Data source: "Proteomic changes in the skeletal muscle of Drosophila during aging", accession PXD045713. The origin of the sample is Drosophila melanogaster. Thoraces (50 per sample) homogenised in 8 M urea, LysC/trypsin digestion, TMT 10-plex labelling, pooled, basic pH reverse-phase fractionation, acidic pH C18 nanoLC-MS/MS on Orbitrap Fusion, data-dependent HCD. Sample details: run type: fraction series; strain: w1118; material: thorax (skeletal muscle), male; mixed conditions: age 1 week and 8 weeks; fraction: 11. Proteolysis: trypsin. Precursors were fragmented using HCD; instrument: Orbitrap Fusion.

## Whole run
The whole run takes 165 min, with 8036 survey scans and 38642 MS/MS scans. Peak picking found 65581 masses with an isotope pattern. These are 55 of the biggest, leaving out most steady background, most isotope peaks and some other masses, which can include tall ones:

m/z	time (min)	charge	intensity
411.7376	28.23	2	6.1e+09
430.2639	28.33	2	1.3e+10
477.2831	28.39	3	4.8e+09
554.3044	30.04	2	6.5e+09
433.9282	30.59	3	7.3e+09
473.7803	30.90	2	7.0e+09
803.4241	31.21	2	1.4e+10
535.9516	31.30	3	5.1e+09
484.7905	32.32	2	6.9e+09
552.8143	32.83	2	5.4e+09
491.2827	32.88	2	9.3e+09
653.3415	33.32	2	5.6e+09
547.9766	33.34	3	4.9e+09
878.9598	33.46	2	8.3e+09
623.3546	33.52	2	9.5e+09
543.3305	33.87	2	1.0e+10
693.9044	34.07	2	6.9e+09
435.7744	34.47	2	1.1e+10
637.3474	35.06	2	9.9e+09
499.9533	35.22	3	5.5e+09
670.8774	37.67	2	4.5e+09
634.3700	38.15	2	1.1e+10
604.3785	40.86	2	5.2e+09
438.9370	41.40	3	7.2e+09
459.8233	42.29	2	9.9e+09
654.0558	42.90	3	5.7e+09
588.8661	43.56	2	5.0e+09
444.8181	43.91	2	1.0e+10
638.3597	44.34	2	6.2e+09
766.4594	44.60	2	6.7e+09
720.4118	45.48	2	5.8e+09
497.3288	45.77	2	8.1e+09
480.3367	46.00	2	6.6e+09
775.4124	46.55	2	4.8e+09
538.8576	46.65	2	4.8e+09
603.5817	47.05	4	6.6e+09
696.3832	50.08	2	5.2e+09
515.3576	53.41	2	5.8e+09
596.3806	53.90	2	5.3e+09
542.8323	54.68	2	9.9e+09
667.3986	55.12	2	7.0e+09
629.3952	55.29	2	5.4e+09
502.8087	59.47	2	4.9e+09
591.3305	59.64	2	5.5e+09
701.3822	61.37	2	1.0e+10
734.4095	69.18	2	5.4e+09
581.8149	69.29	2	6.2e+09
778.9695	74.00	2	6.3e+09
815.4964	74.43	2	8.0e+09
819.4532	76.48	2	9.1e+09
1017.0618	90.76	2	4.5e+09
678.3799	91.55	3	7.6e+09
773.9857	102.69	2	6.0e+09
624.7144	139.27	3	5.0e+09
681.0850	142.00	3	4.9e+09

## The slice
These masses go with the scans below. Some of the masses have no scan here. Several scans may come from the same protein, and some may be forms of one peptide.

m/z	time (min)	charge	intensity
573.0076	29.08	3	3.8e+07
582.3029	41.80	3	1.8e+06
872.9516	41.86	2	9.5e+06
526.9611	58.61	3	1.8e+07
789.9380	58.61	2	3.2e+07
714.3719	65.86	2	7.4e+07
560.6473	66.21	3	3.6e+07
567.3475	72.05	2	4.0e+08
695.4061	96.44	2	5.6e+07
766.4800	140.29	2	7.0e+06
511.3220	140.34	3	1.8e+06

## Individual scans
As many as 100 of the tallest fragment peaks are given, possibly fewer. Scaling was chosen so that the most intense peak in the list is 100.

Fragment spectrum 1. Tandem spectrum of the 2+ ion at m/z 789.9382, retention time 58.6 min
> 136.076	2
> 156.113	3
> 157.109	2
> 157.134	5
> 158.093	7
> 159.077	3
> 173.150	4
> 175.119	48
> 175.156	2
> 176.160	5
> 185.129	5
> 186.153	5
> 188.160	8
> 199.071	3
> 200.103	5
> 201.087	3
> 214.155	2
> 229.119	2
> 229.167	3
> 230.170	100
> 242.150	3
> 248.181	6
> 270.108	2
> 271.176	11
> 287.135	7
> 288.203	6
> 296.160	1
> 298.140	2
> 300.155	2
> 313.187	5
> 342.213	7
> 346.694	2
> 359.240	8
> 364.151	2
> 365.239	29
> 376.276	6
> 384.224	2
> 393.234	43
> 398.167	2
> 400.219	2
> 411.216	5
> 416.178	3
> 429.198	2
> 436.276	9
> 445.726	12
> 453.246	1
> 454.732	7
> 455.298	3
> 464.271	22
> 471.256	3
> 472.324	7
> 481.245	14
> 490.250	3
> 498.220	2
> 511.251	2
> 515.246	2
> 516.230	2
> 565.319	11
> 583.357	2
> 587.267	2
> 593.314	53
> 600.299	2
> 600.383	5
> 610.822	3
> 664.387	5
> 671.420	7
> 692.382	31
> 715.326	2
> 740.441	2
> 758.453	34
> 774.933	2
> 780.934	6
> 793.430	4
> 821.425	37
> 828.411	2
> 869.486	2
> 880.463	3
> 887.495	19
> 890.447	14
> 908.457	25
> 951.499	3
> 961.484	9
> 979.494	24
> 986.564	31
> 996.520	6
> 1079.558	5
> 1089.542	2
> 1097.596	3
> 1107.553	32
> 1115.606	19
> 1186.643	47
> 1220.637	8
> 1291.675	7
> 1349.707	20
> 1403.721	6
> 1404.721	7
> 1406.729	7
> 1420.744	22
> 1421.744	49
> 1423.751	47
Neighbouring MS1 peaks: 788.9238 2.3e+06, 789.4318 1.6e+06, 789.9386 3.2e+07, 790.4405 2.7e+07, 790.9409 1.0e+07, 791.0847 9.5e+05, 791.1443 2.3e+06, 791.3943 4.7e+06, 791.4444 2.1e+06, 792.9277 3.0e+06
Rank 1: (tmt)-YAEVESAQLAIR - 99%
Protein: RE70333p (cg1316, Q9VZE4)
Peak annotations:
cleaved tag: 230.170
b3: 593.314
y1: 175.119
y11: 1186.643
b1: 393.234
b5: 821.425
y7: 758.453
b8: 1107.553
b4: 692.382
y9: 986.564
a1: 365.239
b6: 908.457
b7: 979.494
b2: 464.271
y8: 887.495
y10: 1115.606
b6-H2O: 890.447
a3: 565.319
y2-NH3: 271.176
b7-H2O: 961.484
a2: 436.276
b9: 1220.637
y3: 359.240
y6: 671.420
b10: 1291.675
y1-NH3: 158.093
y3-NH3: 342.213
int SAQ: 287.135
y4: 472.324
precursor-H2O++: 780.934
y2: 288.203
a8: 1079.558
int LA-CO: 157.134
int AQL: 313.187
y5: 600.383
a4: 664.387
int AQ: 200.103
int LA: 185.129
a5: 793.430
y10-H2O: 1097.596
y4-NH3: 455.298
int AE: 201.087
int ESAQ: 416.178
a7: 951.499
int SA: 159.077
int QL: 242.150
a6: 880.463
int SAQL: 400.219
int AEV: 300.155
int EV: 229.119
y5-NH3: 583.357
imm(Y): 136.076
int AEVE: 429.198
int QL-CO: 214.155
y8-H2O: 869.486
b8-H2O: 1089.542
y1-H2O: 157.109
int AQLA: 384.224
y7-H2O: 740.441

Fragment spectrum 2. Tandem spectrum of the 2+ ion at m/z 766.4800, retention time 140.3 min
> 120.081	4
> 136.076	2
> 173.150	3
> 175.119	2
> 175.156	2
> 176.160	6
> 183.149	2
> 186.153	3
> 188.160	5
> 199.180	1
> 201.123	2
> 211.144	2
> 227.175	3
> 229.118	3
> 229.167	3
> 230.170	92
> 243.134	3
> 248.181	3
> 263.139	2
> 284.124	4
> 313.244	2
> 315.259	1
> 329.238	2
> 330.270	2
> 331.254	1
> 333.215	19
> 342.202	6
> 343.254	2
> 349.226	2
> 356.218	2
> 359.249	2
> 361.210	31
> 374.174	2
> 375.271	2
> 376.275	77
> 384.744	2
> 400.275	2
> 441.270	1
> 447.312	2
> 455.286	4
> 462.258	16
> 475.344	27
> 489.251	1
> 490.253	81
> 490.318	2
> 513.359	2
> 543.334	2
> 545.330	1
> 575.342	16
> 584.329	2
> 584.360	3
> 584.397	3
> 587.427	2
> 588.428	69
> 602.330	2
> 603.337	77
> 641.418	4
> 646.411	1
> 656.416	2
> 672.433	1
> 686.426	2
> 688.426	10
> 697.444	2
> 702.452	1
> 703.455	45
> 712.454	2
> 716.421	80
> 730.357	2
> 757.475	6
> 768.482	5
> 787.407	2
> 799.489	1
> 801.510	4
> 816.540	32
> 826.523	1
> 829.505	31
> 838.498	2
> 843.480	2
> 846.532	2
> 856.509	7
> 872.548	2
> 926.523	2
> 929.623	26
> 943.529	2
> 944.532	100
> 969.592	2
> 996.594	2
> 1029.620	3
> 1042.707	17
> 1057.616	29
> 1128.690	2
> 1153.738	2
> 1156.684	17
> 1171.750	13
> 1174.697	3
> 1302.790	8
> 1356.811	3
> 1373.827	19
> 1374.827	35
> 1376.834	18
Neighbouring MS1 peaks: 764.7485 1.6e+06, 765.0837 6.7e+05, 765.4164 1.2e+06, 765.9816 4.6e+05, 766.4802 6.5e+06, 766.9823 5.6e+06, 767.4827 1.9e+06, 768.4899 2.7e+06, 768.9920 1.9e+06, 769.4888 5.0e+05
Rank 1: (tmt)-MELLIDLVK(tmt) - 99%
Protein: Enhancer of mRNA-decapping protein 4 homolog (Ge-1, Q9VKK1)
Peak annotations:
b6: 944.532
cleaved tag: 230.170
b2: 490.253
b4: 716.421
y1: 376.275
b3: 603.337
y3: 588.428
y4: 703.455
y5: 816.540
b1: 361.210
b5: 829.505
b7: 1057.616
y2: 475.344
y6: 929.623
a1: 333.215
b8: 1156.684
y7: 1042.707
a3: 575.342
a2: 462.258
y8: 1171.750
a4: 688.426
precursor-H2O++: 757.475
int LID: 342.202
a5: 801.510
int LLID: 455.286
a7: 1029.620
int EL: 243.134
int ID: 229.118
int LL: 227.175
int ELL: 356.218
y8-H2O: 1153.738
int ID-CO: 201.123
a8: 1128.690
b6-H2O: 926.523
y1-NH3: 359.249
y4-NH3: 686.426
int IDLV: 441.270
int LL-CO: 199.180

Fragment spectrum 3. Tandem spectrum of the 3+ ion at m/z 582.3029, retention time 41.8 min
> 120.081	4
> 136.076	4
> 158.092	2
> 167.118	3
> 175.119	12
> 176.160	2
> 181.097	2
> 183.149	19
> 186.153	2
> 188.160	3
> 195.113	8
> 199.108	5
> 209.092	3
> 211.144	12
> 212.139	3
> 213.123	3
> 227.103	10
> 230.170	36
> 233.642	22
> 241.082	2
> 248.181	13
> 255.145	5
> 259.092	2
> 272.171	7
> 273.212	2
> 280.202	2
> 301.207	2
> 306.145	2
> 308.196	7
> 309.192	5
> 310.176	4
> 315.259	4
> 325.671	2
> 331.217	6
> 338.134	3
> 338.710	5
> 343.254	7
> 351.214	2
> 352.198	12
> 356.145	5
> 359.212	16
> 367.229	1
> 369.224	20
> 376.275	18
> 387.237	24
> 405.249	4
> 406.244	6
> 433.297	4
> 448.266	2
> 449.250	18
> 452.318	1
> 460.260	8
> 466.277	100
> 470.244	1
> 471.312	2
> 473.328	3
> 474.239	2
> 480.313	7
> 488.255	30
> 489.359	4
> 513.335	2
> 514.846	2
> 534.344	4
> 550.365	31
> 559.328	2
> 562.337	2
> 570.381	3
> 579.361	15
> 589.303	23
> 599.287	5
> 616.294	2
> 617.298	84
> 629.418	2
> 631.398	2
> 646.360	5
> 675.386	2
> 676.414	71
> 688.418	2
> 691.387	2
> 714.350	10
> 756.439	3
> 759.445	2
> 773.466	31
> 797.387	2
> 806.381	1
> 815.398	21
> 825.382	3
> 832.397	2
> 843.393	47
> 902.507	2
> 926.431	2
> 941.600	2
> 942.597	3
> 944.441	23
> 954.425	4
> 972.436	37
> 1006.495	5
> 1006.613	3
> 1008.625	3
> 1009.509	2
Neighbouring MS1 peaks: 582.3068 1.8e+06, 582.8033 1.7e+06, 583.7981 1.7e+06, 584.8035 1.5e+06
Rank 1: (tmt)-EEEPEEPPLPPPR - 99%
Protein: Uncharacterized protein, isoform H (CG17926, M9NFP8)
Peak annotations:
y4: 466.277
b3: 617.298
y6: 676.414
b5: 843.393
b6: 972.436
cleaved tag: 230.170
y7: 773.466
b2: 488.255
y7++: 387.237
a6: 944.441
a3: 589.303
y4++: 233.642
a5: 815.398
y3: 369.224
int PL-CO: 183.149
y4-NH3: 449.250
b1: 359.212
y5: 579.361
y1: 175.119
int PL: 211.144
y3-NH3: 352.198
int EP: 227.103
b4: 714.350
a2: 460.260
int PP: 195.113
y2: 272.171
int PPL: 308.196
a1: 331.217
int EEP: 356.145
b3-H2O: 599.287
int EP-CO: 199.108
y6++: 338.710
y2-NH3: 255.145
b6-H2O: 954.425
int PPLP: 405.249
int EEP-H2O: 338.134
int PP-CO: 167.118
int EP-H2O: 209.092
b5-H2O: 825.382
y7-NH3: 756.439
y1-NH3: 158.092
int EE: 259.092
y8: 902.507
y4-H2O: 448.266
y3-H2O: 351.214
int EE-H2O: 241.082
y5-NH3: 562.337
b2-H2O: 470.244

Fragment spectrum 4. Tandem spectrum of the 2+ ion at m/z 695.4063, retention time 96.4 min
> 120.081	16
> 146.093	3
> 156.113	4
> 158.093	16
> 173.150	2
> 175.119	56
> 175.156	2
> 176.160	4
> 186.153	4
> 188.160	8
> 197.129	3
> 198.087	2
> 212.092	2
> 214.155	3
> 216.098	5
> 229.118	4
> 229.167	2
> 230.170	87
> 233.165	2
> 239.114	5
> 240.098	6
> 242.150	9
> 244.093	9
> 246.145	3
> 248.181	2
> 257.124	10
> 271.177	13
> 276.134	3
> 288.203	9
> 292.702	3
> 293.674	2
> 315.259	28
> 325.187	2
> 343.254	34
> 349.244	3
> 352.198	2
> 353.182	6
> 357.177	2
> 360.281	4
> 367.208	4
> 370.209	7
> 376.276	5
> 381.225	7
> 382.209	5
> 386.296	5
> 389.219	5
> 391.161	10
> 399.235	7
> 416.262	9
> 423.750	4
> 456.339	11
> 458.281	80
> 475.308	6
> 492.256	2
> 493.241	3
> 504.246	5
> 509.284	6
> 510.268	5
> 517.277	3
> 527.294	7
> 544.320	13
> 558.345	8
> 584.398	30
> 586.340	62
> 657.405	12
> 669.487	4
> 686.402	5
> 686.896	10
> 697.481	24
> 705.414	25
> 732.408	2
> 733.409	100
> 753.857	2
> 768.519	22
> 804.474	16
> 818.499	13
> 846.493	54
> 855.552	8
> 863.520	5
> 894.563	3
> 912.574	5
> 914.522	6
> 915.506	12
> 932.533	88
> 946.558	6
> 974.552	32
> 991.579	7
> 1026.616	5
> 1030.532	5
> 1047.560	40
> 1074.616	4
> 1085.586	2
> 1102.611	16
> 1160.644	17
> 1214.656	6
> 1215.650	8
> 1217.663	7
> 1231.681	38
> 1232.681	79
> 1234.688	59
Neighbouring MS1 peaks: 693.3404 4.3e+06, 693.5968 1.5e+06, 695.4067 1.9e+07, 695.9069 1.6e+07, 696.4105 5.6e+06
Rank 1: (tmt)-LDQFIQQLR - 99%
Protein: Cullin-associated NEDD8-dissociated protein 1 (Cand1, Q9VKY2)
Peak annotations:
b4: 733.409
y7: 932.533
cleaved tag: 230.170
b2: 458.281
b3: 586.340
y1: 175.119
b5: 846.493
y8: 1047.560
b1: 343.254
b6: 974.552
a1: 315.259
a4: 705.414
b7: 1102.611
y1-NH3: 158.093
y6: 804.474
imm(F): 120.081
y2-NH3: 271.177
y4: 544.320
a5: 818.499
y5: 657.405
y7-NH3: 915.506
int DQF: 391.161
precursor-NH3++: 686.896
int QQ: 257.124
y2: 288.203
int IQ: 242.150
y3: 416.262
int DQ: 244.093
a3: 558.345
y3-NH3: 399.235
int IQQ: 370.209
y4-NH3: 527.294
a6: 946.558
int DQ-CO: 216.098
int QFI: 389.219
int DQFI: 504.246
precursor-H2O++: 686.402
y8-NH3: 1030.532
a7: 1074.616
int QFIQ: 517.277
int IQ-CO: 214.155
int QF: 276.134
b7-NH3: 1085.586

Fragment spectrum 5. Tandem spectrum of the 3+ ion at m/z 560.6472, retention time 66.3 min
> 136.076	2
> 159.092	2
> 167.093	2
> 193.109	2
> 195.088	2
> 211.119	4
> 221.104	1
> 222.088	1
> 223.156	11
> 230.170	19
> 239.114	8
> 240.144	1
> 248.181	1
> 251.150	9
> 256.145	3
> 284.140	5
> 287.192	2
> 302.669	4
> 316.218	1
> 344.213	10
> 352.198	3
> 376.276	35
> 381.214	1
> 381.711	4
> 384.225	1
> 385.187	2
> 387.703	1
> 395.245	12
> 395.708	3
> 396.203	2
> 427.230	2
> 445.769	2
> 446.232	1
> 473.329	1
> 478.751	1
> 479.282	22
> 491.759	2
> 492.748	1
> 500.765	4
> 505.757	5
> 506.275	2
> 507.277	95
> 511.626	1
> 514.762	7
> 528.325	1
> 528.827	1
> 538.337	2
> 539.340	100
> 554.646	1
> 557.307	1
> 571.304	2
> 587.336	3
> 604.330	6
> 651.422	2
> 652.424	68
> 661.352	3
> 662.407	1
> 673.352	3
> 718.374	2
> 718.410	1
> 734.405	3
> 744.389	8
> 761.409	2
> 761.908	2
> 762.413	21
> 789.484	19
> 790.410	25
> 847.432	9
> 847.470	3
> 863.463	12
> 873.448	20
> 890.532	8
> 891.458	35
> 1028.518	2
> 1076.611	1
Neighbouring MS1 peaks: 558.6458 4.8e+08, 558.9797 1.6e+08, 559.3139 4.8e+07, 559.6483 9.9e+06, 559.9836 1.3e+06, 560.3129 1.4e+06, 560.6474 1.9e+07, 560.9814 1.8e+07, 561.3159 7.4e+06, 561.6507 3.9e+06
Rank 1: (tmt)-GGYPWTHLYK(tmt) - 99%
Protein: Uncharacterized protein, isoform H (CG17926, M9NFP8)
Peak annotations:
y2: 539.340
b3: 507.277
y3: 652.424
b6: 891.458
y1: 376.276
b5: 790.410
a3: 479.282
a5: 762.413
b6-H2O: 873.448
y4: 789.484
cleaved tag: 230.170
y4++: 395.245
a6: 863.463
int HL-CO: 223.156
b2: 344.213
int HL: 251.150
y5: 890.532
int TH: 239.114
b7++: 514.762
b4: 604.330
b7-H2O++: 505.757
int PW: 284.140
int TH-CO: 211.119
int THL: 352.198
int PW-CO: 256.145
y7++: 587.336
y5++: 445.769
imm(Y): 136.076
b1: 287.192
b8++: 571.304
imm(W): 159.092
int PWT: 385.187
b7: 1028.518
y6: 1076.611
int TH-H2O: 221.104
a2: 316.218
precursor-H2O+++: 554.646

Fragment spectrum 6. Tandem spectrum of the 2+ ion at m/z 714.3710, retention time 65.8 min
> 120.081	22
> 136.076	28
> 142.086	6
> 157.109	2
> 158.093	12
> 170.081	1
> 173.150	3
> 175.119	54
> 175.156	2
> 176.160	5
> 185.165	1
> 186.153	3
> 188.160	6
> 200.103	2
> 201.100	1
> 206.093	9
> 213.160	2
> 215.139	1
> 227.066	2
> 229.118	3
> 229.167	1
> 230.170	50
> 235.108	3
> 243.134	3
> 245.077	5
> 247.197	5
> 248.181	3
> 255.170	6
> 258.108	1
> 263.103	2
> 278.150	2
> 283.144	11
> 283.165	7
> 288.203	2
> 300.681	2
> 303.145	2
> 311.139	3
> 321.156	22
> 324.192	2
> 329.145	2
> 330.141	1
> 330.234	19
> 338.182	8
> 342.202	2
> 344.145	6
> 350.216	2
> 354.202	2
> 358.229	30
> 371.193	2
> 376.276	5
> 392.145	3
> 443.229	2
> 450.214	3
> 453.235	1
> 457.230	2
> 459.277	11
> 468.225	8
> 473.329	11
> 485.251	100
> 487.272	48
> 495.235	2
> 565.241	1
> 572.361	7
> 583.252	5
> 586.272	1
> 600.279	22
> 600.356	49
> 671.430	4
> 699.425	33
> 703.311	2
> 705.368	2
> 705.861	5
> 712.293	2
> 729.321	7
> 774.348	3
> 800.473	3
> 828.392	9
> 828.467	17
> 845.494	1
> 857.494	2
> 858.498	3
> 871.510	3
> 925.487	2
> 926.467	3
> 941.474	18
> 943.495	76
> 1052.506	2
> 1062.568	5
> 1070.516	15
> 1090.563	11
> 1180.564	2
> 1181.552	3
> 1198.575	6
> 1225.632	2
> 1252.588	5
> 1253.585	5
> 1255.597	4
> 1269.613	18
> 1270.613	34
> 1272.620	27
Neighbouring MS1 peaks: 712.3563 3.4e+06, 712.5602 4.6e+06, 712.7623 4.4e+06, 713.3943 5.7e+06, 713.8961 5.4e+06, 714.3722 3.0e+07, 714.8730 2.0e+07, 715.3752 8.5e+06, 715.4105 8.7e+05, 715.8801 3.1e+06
Rank 1: (tmt)-QELVEDFYR - 99%
Protein: Cullin-associated NEDD8-dissociated protein 1 (Cand1, Q9VKY2)
Peak annotations:
y3: 485.251
b6: 943.495
y1: 175.119
cleaved tag: 230.170
b3: 600.356
b2: 487.272
b4: 699.425
b1: 358.229
imm(Y): 136.076
y2-NH3: 321.156
imm(F): 120.081
y4: 600.279
a1: 330.234
y7: 941.474
b5: 828.467
y8: 1070.516
y1-NH3: 158.093
a2: 459.277
int FY-CO: 283.144
b7: 1090.563
y6: 828.392
y2: 338.182
y3-NH3: 468.225
a3: 572.361
y5: 729.321
int VED: 344.145
a7: 1062.568
int ED: 245.077
precursor-NH3++: 705.861
y4-NH3: 583.252
a4: 671.430
int FY: 311.139
int DF-CO: 235.108
a5: 800.473
int EL: 243.134
b6-NH3: 926.467
int EDF: 392.145
int VE: 229.118
y8-H2O: 1052.506
b6-H2O: 925.487
int ED-H2O: 227.066
precursor-H2O++: 705.368
int DF: 263.103
int ELV: 342.202
int ELV-H2O: 324.192
int LVED: 457.230
y1-H2O: 157.109
y5-NH3: 712.293
int LV: 213.160
int LV-CO: 185.165
int EL-CO: 215.139

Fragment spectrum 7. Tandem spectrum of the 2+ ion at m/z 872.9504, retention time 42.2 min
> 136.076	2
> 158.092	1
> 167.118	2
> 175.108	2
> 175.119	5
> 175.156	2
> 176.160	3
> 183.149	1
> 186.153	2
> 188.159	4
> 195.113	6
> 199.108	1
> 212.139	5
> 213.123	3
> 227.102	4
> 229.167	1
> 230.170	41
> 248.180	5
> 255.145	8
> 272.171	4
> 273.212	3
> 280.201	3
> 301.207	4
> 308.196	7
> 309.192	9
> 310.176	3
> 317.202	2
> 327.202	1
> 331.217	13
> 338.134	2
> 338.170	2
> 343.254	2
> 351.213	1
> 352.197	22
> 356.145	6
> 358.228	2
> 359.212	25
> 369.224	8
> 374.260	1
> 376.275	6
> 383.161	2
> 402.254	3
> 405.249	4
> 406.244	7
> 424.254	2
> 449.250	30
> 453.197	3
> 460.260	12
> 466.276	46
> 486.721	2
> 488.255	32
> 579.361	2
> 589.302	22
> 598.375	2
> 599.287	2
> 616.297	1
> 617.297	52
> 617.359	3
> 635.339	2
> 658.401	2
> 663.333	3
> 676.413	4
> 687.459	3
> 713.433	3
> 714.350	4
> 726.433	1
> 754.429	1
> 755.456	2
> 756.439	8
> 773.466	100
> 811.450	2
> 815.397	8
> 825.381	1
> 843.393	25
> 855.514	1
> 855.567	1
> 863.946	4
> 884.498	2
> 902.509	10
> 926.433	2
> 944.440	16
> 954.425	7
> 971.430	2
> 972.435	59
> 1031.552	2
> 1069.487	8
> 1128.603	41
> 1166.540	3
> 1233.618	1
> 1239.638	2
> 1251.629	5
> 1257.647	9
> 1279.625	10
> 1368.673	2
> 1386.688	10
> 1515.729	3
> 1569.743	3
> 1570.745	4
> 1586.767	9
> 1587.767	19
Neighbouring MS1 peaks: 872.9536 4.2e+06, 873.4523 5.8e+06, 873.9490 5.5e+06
The same neutral mass as scan 3, in a different charge state and at about the same time. Recurring here: scan 3's y1, y2, y3, y4, y5, y6, y7 and y8.
Rank 1: (tmt)-EEEPEEPPLPPPR - 99%
Protein: Uncharacterized protein, isoform H (CG17926, M9NFP8)
Peak annotations:
y7: 773.466
b6: 972.435
b3: 617.297
y4: 466.276
y10: 1128.603
cleaved tag: 230.170
b2: 488.255
y4-NH3: 449.250
b1: 359.212
b5: 843.393
y3-NH3: 352.197
a3: 589.302
a6: 944.440
a1: 331.217
a2: 460.260
b9: 1279.625
y12: 1386.688
y8: 902.509
y11: 1257.647
y7-NH3: 756.439
y3: 369.224
y2-NH3: 255.145
b7: 1069.487
a5: 815.397
int PPL: 308.196
b6-H2O: 954.425
int EEP: 356.145
int PP: 195.113
y1: 175.119
a9: 1251.629
y6: 676.413
b4: 714.350
y2: 272.171
int EP: 227.102
precursor-H2O++: 863.946
int PPLP: 405.249
b8: 1166.540
int PEEPPL: 663.333
int PEEP: 453.197
y11-H2O: 1239.638
y8-H2O: 884.498
y9: 1031.552
y5: 579.361
int PP-CO: 167.118
int EEP-H2O: 338.134
y12-H2O: 1368.673
b3-H2O: 599.287
int EP-CO: 199.108
y1-NH3: 158.092
b5-H2O: 825.381
y3-H2O: 351.213

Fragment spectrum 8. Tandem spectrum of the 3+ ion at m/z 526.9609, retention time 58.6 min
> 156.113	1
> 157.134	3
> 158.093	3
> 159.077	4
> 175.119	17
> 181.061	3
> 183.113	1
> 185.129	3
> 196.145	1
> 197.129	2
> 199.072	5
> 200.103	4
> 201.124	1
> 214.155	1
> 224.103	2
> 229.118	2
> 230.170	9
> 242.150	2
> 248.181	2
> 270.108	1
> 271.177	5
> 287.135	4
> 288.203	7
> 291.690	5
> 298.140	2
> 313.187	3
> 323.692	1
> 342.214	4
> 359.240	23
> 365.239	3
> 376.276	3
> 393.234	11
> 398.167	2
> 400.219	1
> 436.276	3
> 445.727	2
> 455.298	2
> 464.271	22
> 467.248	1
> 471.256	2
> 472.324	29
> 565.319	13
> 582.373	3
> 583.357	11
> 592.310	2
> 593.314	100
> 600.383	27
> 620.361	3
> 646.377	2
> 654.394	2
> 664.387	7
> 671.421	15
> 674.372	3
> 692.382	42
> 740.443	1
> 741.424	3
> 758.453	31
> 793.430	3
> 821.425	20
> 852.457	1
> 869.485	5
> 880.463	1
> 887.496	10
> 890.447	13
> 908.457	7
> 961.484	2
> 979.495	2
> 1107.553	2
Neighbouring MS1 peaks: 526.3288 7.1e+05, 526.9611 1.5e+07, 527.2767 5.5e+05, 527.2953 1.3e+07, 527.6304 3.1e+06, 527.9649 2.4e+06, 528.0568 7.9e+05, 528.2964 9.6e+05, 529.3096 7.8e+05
Same neutral mass as scan 1, at another charge and at about the same time. Recurring here: scan 1's y1, y2, y3, y4, y5, y6, y7 and y8.
Rank 1: (tmt)-YAEVESAQLAIR - 99%
Protein: RE70333p (cg1316, Q9VZE4)
Peak annotations:
b3: 593.314
b4: 692.382
y7: 758.453
y4: 472.324
y5: 600.383
y3: 359.240
b2: 464.271
b5: 821.425
y1: 175.119
y6: 671.421
a3: 565.319
b6-H2O: 890.447
y5-NH3: 583.357
b1: 393.234
y8: 887.496
cleaved tag: 230.170
a4: 664.387
y2: 288.203
b6: 908.457
y8-H2O: 869.485
y2-NH3: 271.177
int SAQ: 287.135
int AQ: 200.103
int SA: 159.077
y3-NH3: 342.214
int AQL: 313.187
a2: 436.276
a5: 793.430
int LA-CO: 157.134
b4-H2O: 674.372
a1: 365.239
y1-NH3: 158.093
int LA: 185.129
y7-NH3: 741.424
b7: 979.495
b7-H2O: 961.484
y4-NH3: 455.298
int EV: 229.118
int QL: 242.150
y6-NH3: 654.394
b8: 1107.553
y7-H2O: 740.443
int QL-CO: 214.155
int SAQL: 400.219
a6: 880.463
int EV-CO: 201.124

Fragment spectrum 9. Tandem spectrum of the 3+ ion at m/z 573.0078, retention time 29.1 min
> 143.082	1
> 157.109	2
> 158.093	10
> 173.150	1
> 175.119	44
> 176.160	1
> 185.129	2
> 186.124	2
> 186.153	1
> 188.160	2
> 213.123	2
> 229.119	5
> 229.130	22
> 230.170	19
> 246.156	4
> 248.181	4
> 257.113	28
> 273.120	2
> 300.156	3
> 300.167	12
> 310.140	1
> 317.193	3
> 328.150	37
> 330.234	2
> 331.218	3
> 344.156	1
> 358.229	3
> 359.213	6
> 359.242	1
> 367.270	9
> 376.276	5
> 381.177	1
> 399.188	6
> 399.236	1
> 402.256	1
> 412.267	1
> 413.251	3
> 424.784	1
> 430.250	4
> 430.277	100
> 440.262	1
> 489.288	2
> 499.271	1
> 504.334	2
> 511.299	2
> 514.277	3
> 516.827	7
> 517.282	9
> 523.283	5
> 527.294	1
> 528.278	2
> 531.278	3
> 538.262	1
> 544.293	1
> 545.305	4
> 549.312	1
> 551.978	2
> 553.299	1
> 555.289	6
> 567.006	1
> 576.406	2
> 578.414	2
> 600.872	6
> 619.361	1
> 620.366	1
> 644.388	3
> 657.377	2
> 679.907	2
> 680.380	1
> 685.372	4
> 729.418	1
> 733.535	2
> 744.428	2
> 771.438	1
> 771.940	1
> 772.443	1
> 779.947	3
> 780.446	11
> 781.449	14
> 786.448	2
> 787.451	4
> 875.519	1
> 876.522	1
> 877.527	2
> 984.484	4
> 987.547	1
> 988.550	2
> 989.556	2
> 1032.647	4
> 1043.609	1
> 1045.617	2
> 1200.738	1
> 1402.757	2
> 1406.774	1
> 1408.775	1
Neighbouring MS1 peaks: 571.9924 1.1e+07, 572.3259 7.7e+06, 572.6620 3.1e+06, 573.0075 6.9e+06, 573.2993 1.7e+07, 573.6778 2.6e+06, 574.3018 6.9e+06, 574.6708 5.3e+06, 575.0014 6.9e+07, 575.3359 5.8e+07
Rank 1: (tmt)-EASPAPSDK(tmt)K(tmt) - 99%
Protein: Uncharacterized protein, isoform H (CG17926, M9NFP8)
Peak annotations:
cleaved tag: 230.170
y2++: 367.270
b3: 517.282
y5++: 516.827
y7++: 600.872
b1: 359.213
y1: 376.276
b5: 685.372
b2: 430.250
y5: 1032.647
b8: 984.484
y8++: 644.388
a1: 331.218
y9++: 679.907
a5: 657.377
y2: 733.535
a3: 489.288
a2: 402.256
b3-H2O: 499.271
precursor-H2O+++: 567.006
y7: 1200.738
y3++: 424.784

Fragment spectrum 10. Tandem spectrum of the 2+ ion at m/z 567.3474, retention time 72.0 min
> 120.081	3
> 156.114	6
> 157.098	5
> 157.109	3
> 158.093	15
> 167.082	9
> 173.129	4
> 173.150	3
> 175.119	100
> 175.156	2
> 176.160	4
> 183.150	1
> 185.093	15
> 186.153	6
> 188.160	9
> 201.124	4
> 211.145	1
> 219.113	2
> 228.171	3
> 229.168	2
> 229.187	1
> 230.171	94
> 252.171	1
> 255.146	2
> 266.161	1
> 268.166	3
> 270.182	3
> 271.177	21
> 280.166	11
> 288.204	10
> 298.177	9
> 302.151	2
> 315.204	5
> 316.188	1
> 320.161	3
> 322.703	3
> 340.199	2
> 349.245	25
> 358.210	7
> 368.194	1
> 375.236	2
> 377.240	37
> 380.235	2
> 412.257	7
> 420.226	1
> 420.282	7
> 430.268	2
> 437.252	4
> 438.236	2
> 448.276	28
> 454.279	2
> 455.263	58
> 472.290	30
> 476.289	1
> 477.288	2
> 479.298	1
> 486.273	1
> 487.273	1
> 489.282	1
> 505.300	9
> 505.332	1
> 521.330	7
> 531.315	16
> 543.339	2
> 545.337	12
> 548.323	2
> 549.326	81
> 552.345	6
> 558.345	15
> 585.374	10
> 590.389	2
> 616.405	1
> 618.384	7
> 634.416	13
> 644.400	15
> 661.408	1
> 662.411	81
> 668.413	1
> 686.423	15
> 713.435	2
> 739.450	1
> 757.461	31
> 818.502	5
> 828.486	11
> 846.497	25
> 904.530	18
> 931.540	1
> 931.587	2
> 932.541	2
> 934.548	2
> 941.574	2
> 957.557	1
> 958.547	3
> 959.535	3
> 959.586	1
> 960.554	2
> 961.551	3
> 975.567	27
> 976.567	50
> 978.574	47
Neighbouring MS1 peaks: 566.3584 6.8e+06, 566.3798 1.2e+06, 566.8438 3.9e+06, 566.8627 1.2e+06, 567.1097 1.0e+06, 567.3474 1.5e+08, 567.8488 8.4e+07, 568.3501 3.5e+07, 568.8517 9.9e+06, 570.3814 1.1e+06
Rank 1: (tmt)-FATLPSIR - 99%
Protein: Uncharacterized protein, isoform H (CG17926, M9NFP8)
Peak annotations:
y1: 175.119
cleaved tag: 230.171
b3: 549.326
b4: 662.411
y4-NH3: 455.263
b1: 377.240
y7: 757.461
y4: 472.290
b2: 448.276
b6: 846.497
a1: 349.245
y2-NH3: 271.177
b3-H2O: 531.315
y1-NH3: 158.093
b4-H2O: 644.400
int PS: 185.093
y6: 686.423
precursor-H2O++: 558.345
a4: 634.416
b6-H2O: 828.486
int LPS-H2O: 280.166
y2: 288.204
y5: 585.374
int PS-H2O: 167.082
int LPS: 298.177
y3-NH3: 358.210
a2: 420.282
a3: 521.330
a6: 818.502
int PS-CO: 157.098
int SI: 201.124
int SI-CO: 173.129
imm(F): 120.081
y1-H2O: 157.109
a7: 931.587
y3: 375.236
b2-H2O: 430.268
y4-H2O: 454.279
b7-H2O: 941.574
y7-H2O: 739.450
int LP: 211.145
y6-H2O: 668.413
int LP-CO: 183.150
b7: 959.586

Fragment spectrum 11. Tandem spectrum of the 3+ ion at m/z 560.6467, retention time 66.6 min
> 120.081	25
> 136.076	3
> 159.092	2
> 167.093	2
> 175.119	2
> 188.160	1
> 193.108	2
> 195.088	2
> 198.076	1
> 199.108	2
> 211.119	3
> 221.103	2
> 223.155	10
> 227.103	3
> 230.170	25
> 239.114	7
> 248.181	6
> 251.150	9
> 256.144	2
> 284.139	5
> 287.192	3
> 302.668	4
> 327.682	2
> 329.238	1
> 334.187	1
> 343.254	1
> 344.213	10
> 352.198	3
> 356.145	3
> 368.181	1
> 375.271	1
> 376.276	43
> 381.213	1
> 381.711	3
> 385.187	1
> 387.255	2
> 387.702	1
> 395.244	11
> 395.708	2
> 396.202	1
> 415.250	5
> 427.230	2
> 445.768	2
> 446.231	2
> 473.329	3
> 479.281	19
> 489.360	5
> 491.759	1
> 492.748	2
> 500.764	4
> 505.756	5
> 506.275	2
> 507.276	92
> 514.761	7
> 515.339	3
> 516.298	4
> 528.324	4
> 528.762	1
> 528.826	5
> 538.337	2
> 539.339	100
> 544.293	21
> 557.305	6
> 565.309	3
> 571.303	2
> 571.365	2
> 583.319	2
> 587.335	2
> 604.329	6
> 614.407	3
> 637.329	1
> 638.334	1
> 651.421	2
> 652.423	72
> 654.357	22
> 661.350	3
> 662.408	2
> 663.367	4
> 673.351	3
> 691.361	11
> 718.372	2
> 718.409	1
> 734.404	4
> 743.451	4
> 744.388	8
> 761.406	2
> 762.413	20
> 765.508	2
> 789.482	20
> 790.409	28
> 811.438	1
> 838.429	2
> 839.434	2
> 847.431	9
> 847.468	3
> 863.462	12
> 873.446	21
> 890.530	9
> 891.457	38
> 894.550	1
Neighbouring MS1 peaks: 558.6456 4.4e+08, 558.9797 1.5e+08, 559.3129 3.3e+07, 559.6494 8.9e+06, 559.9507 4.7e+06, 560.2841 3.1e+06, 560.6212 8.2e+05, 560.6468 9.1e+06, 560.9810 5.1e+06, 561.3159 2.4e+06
The same precursor as scan 5 and at about the same time. Shared peaks include that scan's y1, y2, y3, y4, y4++, y5, y5++ and y7++.
Rank 1: (tmt)-GGYPWTHLYK(tmt) - 99%
Protein: Uncharacterized protein, isoform H (CG17926, M9NFP8)
Peak annotations:
y2: 539.339
b3: 507.276
y3: 652.423
y1: 376.276
b6: 891.457
b5: 790.409
cleaved tag: 230.170
b6-H2O: 873.446
y4: 789.482
a5: 762.413
a3: 479.281
a6: 863.462
y4++: 395.244
int HL-CO: 223.155
b2: 344.213
y5: 890.530
int HL: 251.150
int TH: 239.114
b7++: 514.761
b4: 604.329
b7-H2O++: 505.756
int PW: 284.139
b1: 287.192
int TH-CO: 211.119
imm(Y): 136.076
int THL: 352.198
y7++: 587.335
y5++: 445.768
int PW-CO: 256.144
imm(W): 159.092
b8++: 571.303
int TH-H2O: 221.103
int THL-H2O: 334.187
int PWT: 385.187

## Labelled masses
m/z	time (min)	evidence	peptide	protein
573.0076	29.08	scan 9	(tmt)-EASPAPSDK(tmt)K(tmt)	Uncharacterized protein, isoform H (M9NFP8)
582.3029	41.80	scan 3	(tmt)-EEEPEEPPLPPPR	Uncharacterized protein, isoform H (M9NFP8)
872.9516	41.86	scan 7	(tmt)-EEEPEEPPLPPPR	Uncharacterized protein, isoform H (M9NFP8)
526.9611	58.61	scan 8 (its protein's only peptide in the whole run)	(tmt)-YAEVESAQLAIR	RE70333p (Q9VZE4) (rests on one peptide)
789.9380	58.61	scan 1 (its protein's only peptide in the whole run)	(tmt)-YAEVESAQLAIR	RE70333p (Q9VZE4) (rests on one peptide)
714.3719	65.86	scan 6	(tmt)-QELVEDFYR	Cand1
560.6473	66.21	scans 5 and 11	(tmt)-GGYPWTHLYK(tmt)	Uncharacterized protein, isoform H (M9NFP8)
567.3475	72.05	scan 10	(tmt)-FATLPSIR	Uncharacterized protein, isoform H (M9NFP8)
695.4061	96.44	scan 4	(tmt)-LDQFIQQLR	Cand1
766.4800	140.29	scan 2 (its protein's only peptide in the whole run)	(tmt)-MELLIDLVK(tmt)	Ge-1 (rests on one peptide)
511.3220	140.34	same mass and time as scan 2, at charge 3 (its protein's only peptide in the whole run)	(tmt)-MELLIDLVK(tmt)	Ge-1 (rests on one peptide)

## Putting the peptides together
- Scans 3, 5, 7, 9, 10 and 11: 4 peptides of Uncharacterized protein, isoform H (CG17926, M9NFP8). These scans cover residues 398-407, 843-852, 1657-1664 and 2180-2192 of its 2540 residues.
- Scans 4 and 6: 2 peptides of Cullin-associated NEDD8-dissociated protein 1 (Cand1, Q9VKY2). These scans cover residues 361-369 and 1158-1166 of its 1248 residues.